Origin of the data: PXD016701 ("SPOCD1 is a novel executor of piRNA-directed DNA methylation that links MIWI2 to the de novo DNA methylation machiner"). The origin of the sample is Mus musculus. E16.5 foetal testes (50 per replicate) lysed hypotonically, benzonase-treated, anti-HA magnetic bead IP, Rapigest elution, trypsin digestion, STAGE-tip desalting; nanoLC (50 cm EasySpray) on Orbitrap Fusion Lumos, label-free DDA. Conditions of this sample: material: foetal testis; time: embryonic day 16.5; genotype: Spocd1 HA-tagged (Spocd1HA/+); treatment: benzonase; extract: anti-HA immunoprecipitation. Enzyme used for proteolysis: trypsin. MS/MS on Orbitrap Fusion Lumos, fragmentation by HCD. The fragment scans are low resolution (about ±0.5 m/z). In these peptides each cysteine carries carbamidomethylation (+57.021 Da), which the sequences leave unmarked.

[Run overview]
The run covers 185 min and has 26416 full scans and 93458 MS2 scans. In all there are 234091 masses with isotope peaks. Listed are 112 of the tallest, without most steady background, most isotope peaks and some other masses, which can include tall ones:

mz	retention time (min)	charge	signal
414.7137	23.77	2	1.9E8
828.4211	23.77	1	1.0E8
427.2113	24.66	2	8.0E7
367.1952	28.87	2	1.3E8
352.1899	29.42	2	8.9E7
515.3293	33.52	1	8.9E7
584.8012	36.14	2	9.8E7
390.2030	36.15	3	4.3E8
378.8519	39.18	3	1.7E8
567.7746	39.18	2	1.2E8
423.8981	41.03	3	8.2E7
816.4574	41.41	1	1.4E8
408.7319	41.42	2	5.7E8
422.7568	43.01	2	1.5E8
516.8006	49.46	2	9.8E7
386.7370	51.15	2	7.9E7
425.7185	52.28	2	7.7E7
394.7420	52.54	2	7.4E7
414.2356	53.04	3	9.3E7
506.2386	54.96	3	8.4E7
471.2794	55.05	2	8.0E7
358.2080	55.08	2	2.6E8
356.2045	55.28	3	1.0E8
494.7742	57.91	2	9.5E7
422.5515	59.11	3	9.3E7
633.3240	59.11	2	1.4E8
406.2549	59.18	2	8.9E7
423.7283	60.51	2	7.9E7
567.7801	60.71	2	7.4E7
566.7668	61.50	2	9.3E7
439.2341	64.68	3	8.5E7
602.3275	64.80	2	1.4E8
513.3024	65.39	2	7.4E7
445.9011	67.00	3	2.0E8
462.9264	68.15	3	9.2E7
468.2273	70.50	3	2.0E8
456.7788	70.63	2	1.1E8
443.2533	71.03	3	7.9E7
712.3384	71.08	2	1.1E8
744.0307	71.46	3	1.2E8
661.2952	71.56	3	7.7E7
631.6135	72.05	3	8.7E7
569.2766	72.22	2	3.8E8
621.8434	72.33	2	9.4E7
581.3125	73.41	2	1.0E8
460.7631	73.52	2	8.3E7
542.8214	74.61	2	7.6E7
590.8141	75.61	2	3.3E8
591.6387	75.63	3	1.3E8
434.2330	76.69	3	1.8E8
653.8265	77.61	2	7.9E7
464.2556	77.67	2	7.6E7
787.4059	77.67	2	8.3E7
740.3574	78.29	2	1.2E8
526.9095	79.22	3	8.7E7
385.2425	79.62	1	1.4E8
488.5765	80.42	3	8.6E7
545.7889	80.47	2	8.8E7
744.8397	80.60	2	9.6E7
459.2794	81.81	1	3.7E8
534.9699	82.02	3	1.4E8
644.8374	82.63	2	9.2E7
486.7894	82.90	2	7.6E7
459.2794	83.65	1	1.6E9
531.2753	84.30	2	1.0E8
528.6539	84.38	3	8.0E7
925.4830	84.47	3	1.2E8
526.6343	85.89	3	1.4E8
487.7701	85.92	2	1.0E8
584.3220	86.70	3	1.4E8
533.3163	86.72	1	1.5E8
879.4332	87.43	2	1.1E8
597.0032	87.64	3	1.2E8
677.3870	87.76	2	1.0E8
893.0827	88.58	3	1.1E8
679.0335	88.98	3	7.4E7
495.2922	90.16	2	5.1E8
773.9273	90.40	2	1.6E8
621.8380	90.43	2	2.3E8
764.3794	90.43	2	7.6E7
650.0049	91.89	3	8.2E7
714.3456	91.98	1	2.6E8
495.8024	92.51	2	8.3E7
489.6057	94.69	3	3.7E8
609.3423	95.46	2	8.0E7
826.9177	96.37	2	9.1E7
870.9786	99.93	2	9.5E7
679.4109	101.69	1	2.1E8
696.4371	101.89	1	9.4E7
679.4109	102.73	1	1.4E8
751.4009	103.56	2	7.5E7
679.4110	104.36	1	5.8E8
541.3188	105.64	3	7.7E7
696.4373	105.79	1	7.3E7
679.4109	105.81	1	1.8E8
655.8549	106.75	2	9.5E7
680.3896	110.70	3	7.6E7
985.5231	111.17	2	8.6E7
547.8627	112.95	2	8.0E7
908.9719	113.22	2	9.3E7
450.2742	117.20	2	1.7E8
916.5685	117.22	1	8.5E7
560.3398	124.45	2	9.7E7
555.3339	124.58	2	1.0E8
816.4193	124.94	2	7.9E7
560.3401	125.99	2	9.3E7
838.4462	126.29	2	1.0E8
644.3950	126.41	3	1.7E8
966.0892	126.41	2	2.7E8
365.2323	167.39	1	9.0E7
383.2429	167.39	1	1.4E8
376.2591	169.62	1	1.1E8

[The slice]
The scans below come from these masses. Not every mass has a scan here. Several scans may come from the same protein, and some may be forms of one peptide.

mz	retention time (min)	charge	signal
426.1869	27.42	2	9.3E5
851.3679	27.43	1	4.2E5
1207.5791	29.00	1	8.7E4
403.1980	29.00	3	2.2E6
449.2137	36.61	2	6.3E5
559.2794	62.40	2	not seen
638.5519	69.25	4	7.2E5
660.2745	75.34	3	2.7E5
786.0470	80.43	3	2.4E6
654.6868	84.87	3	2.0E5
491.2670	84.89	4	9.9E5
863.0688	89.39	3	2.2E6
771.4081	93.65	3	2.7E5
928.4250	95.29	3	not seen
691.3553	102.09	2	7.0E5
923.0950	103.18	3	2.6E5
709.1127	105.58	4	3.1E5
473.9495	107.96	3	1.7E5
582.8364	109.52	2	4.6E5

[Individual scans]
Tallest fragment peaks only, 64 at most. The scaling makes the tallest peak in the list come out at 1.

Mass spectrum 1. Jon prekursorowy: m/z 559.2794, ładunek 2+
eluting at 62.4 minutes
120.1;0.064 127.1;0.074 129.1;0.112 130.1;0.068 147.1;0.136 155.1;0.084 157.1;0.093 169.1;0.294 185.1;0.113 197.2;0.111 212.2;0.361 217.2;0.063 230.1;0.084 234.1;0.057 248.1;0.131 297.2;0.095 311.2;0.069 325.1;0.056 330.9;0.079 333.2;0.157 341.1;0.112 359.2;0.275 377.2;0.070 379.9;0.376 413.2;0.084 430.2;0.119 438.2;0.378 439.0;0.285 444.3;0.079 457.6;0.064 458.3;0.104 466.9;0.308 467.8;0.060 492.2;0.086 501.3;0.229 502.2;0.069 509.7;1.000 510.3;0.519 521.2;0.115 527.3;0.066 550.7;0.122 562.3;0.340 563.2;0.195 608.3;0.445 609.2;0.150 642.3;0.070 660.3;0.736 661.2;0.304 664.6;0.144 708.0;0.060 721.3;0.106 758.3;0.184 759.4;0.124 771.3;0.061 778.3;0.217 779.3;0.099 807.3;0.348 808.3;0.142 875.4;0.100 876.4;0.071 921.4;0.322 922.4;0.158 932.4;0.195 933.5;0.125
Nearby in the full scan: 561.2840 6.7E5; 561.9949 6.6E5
Assigned peaks: 147.1 is y1, 248.1 is y2, 377.2 is y3, 492.2 is y4, 660.3 is y6, 330.9 is y6^2, 807.3 is y7, 921.4 is y8, 509.7 is y9^2, 197.2 is b2, 311.2 is b3, 458.3 is b4, 129.1 is y1-H2O, 230.1 is y2-H2O, 359.2 is y3-H2O, 642.3 is y6-H2O, 608.3 is b6-H2O, 169.1 is a2, 430.2 is a4, 527.3 is a5, 120.1 is imm. F, 661.2 is y6 isotope, 808.3 is y7 isotope, 922.4 is y8 isotope
Match: VPNFPADETK (confidence 99%)

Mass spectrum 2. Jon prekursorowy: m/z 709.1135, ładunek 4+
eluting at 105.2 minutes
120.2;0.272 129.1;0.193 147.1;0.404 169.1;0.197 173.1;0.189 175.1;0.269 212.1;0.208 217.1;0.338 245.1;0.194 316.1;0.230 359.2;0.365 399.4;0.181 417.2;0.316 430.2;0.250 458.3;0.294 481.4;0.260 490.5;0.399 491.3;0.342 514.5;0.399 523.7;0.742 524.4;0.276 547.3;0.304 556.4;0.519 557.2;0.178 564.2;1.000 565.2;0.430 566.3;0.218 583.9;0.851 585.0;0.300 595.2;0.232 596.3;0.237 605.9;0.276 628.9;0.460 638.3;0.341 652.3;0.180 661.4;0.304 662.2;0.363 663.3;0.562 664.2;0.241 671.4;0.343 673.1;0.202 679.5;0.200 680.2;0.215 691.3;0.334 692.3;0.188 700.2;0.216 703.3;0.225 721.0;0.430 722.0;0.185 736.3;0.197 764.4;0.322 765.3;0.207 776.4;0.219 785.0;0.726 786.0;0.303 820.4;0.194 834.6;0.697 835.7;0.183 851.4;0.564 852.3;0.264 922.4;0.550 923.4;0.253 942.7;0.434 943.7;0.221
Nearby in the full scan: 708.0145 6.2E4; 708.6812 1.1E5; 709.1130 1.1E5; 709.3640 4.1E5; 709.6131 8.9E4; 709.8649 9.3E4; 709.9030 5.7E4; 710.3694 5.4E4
Assigned peaks: 175.1 is y1, 417.2 is y3, 564.2 is y4, 663.3 is y5, 764.4 is y6, 851.4 is y7, 922.4 is y8, 583.9 is y10^2, 458.3 is b4, 652.3 is b12^2, 721.0 is b13^2, 785.0 is b14^2, 523.7 is b14^3, 834.6 is b15^2, 169.1 is a2, 430.2 is a4, 565.2 is y4 isotope, 664.2 is y5 isotope, 765.3 is y6 isotope, 923.4 is y8 isotope
Match: VPNFPADETKGFHQVPFASTVFIER (confidence 99%)

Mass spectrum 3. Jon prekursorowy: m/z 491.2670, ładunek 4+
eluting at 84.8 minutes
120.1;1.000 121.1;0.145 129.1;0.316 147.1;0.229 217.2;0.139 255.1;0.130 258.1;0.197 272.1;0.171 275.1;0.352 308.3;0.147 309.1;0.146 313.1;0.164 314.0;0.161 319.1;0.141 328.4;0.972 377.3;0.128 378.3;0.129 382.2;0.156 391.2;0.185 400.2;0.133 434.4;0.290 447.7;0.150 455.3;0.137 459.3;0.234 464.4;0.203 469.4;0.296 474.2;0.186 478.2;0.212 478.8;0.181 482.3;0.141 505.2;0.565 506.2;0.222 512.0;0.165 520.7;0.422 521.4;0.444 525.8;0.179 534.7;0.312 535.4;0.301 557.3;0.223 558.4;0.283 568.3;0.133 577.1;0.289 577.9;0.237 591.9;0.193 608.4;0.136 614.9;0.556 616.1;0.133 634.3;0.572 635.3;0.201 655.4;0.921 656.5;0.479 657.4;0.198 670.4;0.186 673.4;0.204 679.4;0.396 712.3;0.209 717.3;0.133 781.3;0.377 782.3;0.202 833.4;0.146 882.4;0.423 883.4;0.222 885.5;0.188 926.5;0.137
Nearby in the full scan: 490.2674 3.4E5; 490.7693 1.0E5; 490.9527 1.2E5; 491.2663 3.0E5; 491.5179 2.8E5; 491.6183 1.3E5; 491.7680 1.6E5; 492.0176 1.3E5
Assigned peaks: 147.1 is y1, 505.2 is y4, 634.3 is y5, 781.3 is y6, 391.2 is y6^2, 447.7 is y7^2, 272.1 is b2, 378.3 is b6^2, 478.2 is b8^2, 534.7 is b9^2, 129.1 is y1-H2O, 255.1 is b2-NH3, 120.1 is imm. F, 506.2 is y4 isotope, 635.3 is y5 isotope, 782.3 is y6 isotope
Match: DRPKEESLLLFEAMRK (confidence 99%)

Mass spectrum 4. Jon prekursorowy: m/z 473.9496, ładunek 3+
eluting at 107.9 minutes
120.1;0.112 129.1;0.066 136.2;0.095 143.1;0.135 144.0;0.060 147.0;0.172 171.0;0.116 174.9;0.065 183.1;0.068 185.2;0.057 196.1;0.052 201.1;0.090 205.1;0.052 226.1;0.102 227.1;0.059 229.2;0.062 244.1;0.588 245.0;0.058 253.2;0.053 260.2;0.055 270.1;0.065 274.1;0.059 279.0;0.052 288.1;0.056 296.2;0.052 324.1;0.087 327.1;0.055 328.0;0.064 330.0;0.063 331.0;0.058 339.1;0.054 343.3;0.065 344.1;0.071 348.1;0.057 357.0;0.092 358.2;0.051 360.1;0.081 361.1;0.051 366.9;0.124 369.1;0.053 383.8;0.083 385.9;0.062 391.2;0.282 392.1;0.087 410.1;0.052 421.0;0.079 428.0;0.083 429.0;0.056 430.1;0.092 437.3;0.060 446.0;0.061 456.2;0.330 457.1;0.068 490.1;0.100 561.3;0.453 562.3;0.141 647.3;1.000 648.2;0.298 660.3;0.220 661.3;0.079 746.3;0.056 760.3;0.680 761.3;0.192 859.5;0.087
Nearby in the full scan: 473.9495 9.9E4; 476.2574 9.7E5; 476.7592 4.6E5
Assigned peaks: 147.0 is y1, 244.1 is y2, 391.2 is y3, 196.1 is y3^2, 490.1 is y4, 561.3 is y5, 660.3 is y6, 647.3 is b5, 324.1 is b5^2, 760.3 is b6, 859.5 is b7, 430.1 is b7^2, 226.1 is y2-H2O, 120.1 is imm. F, 136.2 is imm. Y, 392.1 is y3 isotope, 562.3 is y5 isotope, 648.2 is b5 isotope, 661.3 is y6 isotope, 761.3 is b6 isotope
Match: VRLYDIVAVFPK (confidence 99%)

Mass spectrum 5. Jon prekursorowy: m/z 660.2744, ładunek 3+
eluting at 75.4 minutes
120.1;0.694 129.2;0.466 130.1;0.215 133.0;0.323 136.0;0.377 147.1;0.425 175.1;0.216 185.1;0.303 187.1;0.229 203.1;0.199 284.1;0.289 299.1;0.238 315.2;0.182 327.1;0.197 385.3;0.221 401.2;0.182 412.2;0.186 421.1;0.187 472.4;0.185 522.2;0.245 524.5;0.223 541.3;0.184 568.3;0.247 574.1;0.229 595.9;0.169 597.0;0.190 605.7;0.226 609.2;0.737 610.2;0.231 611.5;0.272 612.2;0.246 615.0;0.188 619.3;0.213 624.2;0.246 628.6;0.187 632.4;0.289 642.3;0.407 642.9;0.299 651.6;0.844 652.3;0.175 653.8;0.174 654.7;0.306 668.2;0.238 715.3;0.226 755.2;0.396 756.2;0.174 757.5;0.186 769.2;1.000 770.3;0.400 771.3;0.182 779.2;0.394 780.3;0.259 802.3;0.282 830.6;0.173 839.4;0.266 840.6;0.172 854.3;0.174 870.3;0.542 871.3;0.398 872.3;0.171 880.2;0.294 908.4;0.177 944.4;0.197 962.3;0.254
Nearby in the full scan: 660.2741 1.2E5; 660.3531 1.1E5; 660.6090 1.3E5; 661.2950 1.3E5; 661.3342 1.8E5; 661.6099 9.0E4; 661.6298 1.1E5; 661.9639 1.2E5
Assigned peaks: 147.1 is y1, 421.1 is y3, 522.2 is y4, 609.2 is y5, 769.2 is y6, 870.3 is y7, 839.4 is y13^2, 203.1 is b2, 715.3 is b6, 802.3 is b7, 962.3 is b8, 605.7 is b10^2, 284.1 is b3-H2O, 944.4 is b8-H2O, 175.1 is a2, 120.1 is imm. F, 136.0 is imm. Y, 610.2 is y5 isotope, 770.3 is y6 isotope
Match: DSVYHLSCFTCSTCNK (confidence 99%)

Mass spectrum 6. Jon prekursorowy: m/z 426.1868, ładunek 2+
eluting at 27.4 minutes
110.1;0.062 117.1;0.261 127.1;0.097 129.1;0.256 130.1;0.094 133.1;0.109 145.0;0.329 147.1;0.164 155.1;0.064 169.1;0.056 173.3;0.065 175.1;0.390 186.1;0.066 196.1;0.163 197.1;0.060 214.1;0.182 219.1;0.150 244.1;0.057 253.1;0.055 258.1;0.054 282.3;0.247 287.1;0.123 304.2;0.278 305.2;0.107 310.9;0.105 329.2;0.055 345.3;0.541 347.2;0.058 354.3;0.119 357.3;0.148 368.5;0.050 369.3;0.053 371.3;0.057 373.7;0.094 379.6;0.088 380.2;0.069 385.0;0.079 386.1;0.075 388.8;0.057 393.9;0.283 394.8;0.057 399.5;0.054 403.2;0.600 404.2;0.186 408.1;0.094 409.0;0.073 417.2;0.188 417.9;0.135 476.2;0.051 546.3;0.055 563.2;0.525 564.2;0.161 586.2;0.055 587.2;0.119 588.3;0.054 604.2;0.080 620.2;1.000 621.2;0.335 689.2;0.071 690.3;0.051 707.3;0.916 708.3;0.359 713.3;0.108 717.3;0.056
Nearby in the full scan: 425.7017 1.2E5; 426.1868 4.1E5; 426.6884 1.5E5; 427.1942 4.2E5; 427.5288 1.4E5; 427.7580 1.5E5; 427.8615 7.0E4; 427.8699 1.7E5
Assigned peaks: 175.1 is y1, 304.2 is y2, 403.2 is y3, 563.2 is y4, 282.3 is y4^2, 620.2 is y5, 310.9 is y5^2, 707.3 is y6, 354.3 is y6^2, 145.0 is b2, 287.1 is y2-NH3, 546.3 is y4-NH3, 689.2 is y6-H2O, 127.1 is b2-H2O, 214.1 is b3-H2O, 117.1 is a2, 417.2 is p-H2O^2, 404.2 is y3 isotope, 564.2 is y4 isotope, 621.2 is y5 isotope, 708.3 is y6 isotope
Match: GSSGCVER (confidence 99%)

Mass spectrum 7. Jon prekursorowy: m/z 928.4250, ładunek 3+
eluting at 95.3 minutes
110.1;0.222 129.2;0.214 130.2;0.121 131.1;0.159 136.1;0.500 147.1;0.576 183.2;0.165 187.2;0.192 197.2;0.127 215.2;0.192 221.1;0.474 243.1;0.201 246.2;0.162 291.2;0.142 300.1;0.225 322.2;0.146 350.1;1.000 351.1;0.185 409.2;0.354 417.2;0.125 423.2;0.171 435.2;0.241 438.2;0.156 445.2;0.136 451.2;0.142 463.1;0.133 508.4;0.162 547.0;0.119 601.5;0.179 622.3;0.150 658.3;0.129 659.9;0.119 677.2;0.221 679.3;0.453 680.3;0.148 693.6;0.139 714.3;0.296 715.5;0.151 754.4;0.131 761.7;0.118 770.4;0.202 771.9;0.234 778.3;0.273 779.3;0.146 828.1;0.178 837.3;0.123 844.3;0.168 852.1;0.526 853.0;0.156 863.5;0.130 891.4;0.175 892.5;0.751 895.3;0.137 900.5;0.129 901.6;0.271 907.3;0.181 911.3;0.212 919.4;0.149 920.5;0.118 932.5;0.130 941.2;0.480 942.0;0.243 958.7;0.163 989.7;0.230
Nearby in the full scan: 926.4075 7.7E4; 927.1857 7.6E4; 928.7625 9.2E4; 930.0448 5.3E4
Assigned peaks: 147.1 is y1, 246.2 is y2, 409.2 is y3, 508.4 is y4, 622.3 is y5, 679.3 is y6, 778.3 is y7, 891.4 is y8, 714.3 is y13^2, 771.9 is y14^2, 852.1 is y15^2, 901.6 is y16^2, 958.7 is y17^2, 221.1 is b2, 350.1 is b3, 463.1 is b4, 892.5 is y16-H2O^2, 445.2 is b4-H2O, 322.2 is a3, 110.1 is imm. H, 136.1 is imm. Y, 351.1 is b3 isotope, 680.3 is y6 isotope, 779.3 is y7 isotope
Match: YGEIEEM(ox)NVCDNLGDHLVGNVYVK (confidence 99%)

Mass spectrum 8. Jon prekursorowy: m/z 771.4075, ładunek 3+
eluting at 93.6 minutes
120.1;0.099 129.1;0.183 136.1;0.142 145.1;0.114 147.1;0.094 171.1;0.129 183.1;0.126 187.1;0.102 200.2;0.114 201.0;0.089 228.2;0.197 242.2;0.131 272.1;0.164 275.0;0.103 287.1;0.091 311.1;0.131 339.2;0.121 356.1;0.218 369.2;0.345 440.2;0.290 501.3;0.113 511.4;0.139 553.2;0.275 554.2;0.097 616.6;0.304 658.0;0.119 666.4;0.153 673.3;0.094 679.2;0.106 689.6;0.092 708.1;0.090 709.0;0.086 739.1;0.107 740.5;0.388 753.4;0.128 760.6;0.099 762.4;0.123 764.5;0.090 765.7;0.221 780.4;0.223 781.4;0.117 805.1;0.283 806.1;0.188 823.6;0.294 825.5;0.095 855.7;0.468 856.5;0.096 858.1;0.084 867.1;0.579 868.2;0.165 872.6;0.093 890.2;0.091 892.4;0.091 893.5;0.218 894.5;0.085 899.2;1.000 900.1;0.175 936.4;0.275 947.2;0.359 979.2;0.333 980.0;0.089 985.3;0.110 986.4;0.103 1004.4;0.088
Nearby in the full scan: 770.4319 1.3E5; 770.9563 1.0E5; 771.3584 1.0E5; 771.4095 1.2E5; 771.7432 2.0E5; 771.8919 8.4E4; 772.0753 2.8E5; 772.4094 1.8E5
Assigned peaks: 272.1 is y2, 369.2 is y3, 440.2 is y4, 553.2 is y5, 666.4 is y6, 780.4 is y7, 893.5 is y8, 511.4 is y9^2, 616.6 is y11^2, 740.5 is y13^2, 805.1 is y14^2, 855.7 is y15^2, 899.2 is y16^2, 979.2 is y17^2, 129.1 is b2, 242.2 is b3, 356.1 is b4, 762.4 is y7-H2O, 339.2 is b4-NH3, 765.7 is p-H2O^3, 554.2 is y5 isotope, 781.4 is y7 isotope, 894.5 is y8 isotope
Match: AGLNCSTETM(ox)PIKINLIAPPR (confidence 99%)

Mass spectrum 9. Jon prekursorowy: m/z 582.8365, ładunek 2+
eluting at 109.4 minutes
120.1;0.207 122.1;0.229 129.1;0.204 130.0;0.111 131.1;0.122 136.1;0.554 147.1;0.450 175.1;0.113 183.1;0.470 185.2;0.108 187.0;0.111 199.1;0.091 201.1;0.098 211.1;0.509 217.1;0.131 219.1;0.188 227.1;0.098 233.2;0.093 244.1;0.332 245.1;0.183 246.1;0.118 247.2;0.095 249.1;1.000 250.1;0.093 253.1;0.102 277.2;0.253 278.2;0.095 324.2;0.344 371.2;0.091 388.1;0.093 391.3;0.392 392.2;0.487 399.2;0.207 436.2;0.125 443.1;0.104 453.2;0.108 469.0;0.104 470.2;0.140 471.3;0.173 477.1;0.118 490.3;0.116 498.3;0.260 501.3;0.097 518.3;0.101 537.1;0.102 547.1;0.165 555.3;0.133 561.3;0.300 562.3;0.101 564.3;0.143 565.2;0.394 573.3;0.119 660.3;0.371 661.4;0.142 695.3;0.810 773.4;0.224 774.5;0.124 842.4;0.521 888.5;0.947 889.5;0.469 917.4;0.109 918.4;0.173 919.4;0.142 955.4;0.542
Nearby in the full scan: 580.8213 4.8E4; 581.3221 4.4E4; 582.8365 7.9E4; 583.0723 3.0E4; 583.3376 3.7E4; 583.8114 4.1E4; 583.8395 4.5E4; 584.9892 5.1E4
Relative to scan 4, the neutral mass is about 255.17 Da lighter. The peaks in common include that scan's y1, y2, y3, y4, y5 and y6. Shifted by that mass: scan 4's b5 to 392.2 (b3 here).
Assigned peaks: 147.1 is y1, 244.1 is y2, 391.3 is y3, 490.3 is y4, 561.3 is y5, 660.3 is y6, 773.4 is y7, 888.5 is y8, 277.2 is b2, 392.2 is b3, 129.1 is y1-H2O, 227.1 is y2-NH3, 249.1 is a2, 477.1 is a4, 120.1 is imm. F, 136.1 is imm. Y, 562.3 is y5 isotope, 661.4 is y6 isotope, 774.5 is y7 isotope, 889.5 is y8 isotope
Match: LYDIVAVFPK (confidence 99%)

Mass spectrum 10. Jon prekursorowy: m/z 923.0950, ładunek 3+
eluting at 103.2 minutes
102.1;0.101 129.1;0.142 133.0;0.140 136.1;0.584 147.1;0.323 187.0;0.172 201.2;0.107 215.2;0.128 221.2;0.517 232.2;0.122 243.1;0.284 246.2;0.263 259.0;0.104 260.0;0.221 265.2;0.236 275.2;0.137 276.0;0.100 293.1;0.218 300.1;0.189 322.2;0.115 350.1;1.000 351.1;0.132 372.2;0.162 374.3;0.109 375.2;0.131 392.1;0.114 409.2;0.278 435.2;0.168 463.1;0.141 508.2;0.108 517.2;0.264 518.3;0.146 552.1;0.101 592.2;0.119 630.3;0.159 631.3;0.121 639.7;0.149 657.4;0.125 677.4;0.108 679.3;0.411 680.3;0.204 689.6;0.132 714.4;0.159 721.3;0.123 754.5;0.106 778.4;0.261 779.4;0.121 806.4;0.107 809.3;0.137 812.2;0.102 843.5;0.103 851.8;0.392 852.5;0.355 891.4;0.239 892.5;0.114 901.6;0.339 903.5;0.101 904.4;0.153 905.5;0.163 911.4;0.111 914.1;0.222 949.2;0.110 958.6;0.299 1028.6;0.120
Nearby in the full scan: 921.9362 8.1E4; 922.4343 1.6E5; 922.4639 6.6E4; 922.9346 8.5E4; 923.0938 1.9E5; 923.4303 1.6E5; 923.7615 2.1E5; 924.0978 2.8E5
Relative to scan 7, this peptide measures about 15.99 Da lighter. Recurring here: that scan's y4, y6, y7, y8, y13^2, y15^2, y16^2 and y17^2.
Assigned peaks: 147.1 is y1, 246.2 is y2, 409.2 is y3, 508.2 is y4, 679.3 is y6, 778.4 is y7, 891.4 is y8, 1028.6 is y9, 657.4 is y12^2, 714.4 is y13^2, 851.8 is y15^2, 901.6 is y16^2, 958.6 is y17^2, 221.2 is b2, 350.1 is b3, 592.2 is b5, 721.3 is b6, 129.1 is y1-H2O, 435.2 is a4, 136.1 is imm. Y, 351.1 is b3 isotope, 680.3 is y6 isotope, 779.4 is y7 isotope, 892.5 is y8 isotope
Match: YGEIEEMNVCDNLGDHLVGNVYVK (confidence 99%)

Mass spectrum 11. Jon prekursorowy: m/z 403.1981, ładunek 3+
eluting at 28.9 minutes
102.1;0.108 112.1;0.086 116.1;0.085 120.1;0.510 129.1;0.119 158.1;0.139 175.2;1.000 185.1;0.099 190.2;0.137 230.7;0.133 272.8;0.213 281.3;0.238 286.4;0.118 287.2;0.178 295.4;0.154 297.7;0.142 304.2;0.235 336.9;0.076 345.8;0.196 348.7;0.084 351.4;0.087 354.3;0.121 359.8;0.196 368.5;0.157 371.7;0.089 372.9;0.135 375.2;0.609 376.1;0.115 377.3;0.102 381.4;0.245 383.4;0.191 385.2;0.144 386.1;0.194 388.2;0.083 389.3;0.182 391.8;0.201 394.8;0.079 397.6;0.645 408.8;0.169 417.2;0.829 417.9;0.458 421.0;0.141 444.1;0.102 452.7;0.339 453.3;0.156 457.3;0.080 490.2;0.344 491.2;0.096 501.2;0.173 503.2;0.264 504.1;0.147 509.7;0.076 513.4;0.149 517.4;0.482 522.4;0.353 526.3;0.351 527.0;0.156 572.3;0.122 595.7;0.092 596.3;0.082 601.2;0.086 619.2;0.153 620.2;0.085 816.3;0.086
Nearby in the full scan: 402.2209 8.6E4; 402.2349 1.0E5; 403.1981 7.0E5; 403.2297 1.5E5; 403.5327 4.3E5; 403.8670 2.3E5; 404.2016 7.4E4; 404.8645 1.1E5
Assigned peaks: 175.2 is y1, 375.2 is y3, 490.2 is y4, 619.2 is y5, 230.7 is b3^2, 295.4 is b4^2, 359.8 is b5^2, 417.2 is b6^2, 517.4 is b8^2, 158.1 is y1-NH3, 287.2 is b2-NH3 or y2-NH3, 304.2 is y2 or b2, 452.7 is y7^2 or b7^2, 120.1 is imm. F, 376.1 is y3 isotope, 491.2 is y4 isotope
Match: FRREEDAER (confidence 99%)

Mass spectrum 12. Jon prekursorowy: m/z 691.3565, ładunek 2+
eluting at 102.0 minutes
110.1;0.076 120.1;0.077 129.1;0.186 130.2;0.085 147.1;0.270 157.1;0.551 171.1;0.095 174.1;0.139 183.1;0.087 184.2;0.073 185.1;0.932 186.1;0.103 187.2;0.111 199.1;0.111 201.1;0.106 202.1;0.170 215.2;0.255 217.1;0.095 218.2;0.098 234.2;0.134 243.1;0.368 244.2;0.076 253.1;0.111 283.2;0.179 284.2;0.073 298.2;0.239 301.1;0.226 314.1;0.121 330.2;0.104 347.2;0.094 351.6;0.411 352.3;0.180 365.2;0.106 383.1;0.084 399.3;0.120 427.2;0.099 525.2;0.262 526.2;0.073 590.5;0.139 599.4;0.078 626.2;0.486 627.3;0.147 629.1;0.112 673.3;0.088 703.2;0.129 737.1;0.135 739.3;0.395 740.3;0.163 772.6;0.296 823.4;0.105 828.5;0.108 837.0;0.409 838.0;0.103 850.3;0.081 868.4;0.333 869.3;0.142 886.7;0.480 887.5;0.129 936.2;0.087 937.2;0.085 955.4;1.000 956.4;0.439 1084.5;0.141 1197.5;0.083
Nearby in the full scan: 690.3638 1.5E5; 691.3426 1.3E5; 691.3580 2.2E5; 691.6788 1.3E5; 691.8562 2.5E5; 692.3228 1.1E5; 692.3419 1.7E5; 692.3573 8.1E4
Assigned peaks: 147.1 is y1, 218.2 is y2, 365.2 is y3, 525.2 is y4, 626.2 is y5, 739.3 is y6, 868.4 is y7, 955.4 is y8, 1084.5 is y9, 1197.5 is y10, 599.4 is y10^2, 185.1 is b2, 298.2 is b3, 427.2 is b4, 129.1 is y1-H2O, 201.1 is y2-NH3, 347.2 is y3-H2O, 157.1 is a2, 399.3 is a4, 120.1 is imm. F, 526.2 is y4 isotope, 627.3 is y5 isotope, 740.3 is y6 isotope, 869.3 is y7 isotope, 956.4 is y8 isotope
Match: LALESELTCFAK (confidence 99%)

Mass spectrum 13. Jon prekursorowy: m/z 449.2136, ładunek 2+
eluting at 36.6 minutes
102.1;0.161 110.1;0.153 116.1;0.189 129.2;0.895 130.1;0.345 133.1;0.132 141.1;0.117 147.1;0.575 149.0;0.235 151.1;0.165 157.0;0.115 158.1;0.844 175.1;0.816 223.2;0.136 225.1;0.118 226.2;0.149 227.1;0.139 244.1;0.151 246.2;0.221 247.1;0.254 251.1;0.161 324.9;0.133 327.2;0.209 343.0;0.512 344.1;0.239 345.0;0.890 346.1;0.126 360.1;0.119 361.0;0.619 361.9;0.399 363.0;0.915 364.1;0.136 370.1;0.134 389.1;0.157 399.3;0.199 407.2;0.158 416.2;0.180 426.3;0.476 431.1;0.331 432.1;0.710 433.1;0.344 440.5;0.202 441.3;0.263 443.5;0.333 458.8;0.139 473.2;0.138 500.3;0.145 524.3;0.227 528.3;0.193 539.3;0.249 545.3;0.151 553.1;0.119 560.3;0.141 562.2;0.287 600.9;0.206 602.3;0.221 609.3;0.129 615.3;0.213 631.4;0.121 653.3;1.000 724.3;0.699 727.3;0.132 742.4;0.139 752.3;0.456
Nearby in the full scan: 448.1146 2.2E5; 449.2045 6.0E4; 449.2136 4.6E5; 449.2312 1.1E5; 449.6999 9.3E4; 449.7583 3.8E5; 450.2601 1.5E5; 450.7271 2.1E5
Assigned peaks: no assignments
Match: unidentified

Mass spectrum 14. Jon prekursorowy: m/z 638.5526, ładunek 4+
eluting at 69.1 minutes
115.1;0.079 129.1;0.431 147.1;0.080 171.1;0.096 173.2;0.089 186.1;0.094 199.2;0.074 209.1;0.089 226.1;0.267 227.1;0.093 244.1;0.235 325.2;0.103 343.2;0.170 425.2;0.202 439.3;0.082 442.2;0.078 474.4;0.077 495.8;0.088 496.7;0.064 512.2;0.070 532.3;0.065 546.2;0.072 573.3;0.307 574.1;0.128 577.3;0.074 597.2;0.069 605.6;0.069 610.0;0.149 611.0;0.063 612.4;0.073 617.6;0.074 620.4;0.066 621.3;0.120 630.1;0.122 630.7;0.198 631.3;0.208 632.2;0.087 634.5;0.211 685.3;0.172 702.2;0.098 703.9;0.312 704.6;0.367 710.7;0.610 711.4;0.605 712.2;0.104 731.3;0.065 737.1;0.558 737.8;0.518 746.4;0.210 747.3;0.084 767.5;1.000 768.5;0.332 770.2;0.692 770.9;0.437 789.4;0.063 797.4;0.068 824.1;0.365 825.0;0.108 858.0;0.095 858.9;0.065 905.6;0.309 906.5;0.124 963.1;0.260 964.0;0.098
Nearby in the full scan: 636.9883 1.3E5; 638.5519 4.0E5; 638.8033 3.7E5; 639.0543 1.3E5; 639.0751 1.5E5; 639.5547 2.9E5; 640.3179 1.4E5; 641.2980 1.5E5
Assigned peaks: no assignments
Match: no confident match

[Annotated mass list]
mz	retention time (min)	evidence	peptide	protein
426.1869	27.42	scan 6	GSSGCVER	Qars1
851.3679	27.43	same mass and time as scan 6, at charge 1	GSSGCVER	Qars1
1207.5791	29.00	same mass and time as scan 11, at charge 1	FRREEDAER	U2af1l4
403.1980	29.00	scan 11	FRREEDAER	U2af1l4
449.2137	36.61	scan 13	unknown	-
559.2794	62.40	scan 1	VPNFPADETK	Qars1
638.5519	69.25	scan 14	unknown	-
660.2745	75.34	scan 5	DSVYHLSCFTCSTCNK	Lhx9
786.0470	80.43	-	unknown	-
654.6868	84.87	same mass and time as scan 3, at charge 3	DRPKEESLLLFEAMRK	Qars1
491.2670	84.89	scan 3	DRPKEESLLLFEAMRK	Qars1
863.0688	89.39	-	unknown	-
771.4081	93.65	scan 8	AGLNCSTETM(ox)PIKINLIAPPR	Eif2s1
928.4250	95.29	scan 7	YGEIEEM(ox)NVCDNLGDHLVGNVYVK	U2af1l4
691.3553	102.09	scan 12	LALESELTCFAK	Lhx9
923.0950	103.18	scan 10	YGEIEEMNVCDNLGDHLVGNVYVK	U2af1l4
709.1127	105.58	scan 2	VPNFPADETKGFHQVPFASTVFIER	Qars1
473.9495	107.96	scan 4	VRLYDIVAVFPK	Rpp30
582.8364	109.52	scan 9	LYDIVAVFPK	Rpp30

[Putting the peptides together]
- Scans 1, 2, 3 and 6: 4 peptides of Glutamine--tRNA ligase (Qars1, Q8BML9). These scans cover residues 377-392, 592-616 and 653-660 of its 775 residues.
- Scans 4 and 9: 2 peptides of Ribonuclease P protein subunit p30 (Rpp30, O88796). These scans cover residues 97-108 of its 268 residues.
- Scans 5 and 12: 2 peptides of LIM/homeobox protein Lhx9 (Lhx9, Q9WUH2). These scans cover residues 103-114 and 151-166 of its 397 residues.
- Scans 7, 10 and 11: 2 peptides of Splicing factor U2AF 26 kDa subunit (U2af1l4, Q8BGJ9). These scans cover residues 93-125 of its 220 residues.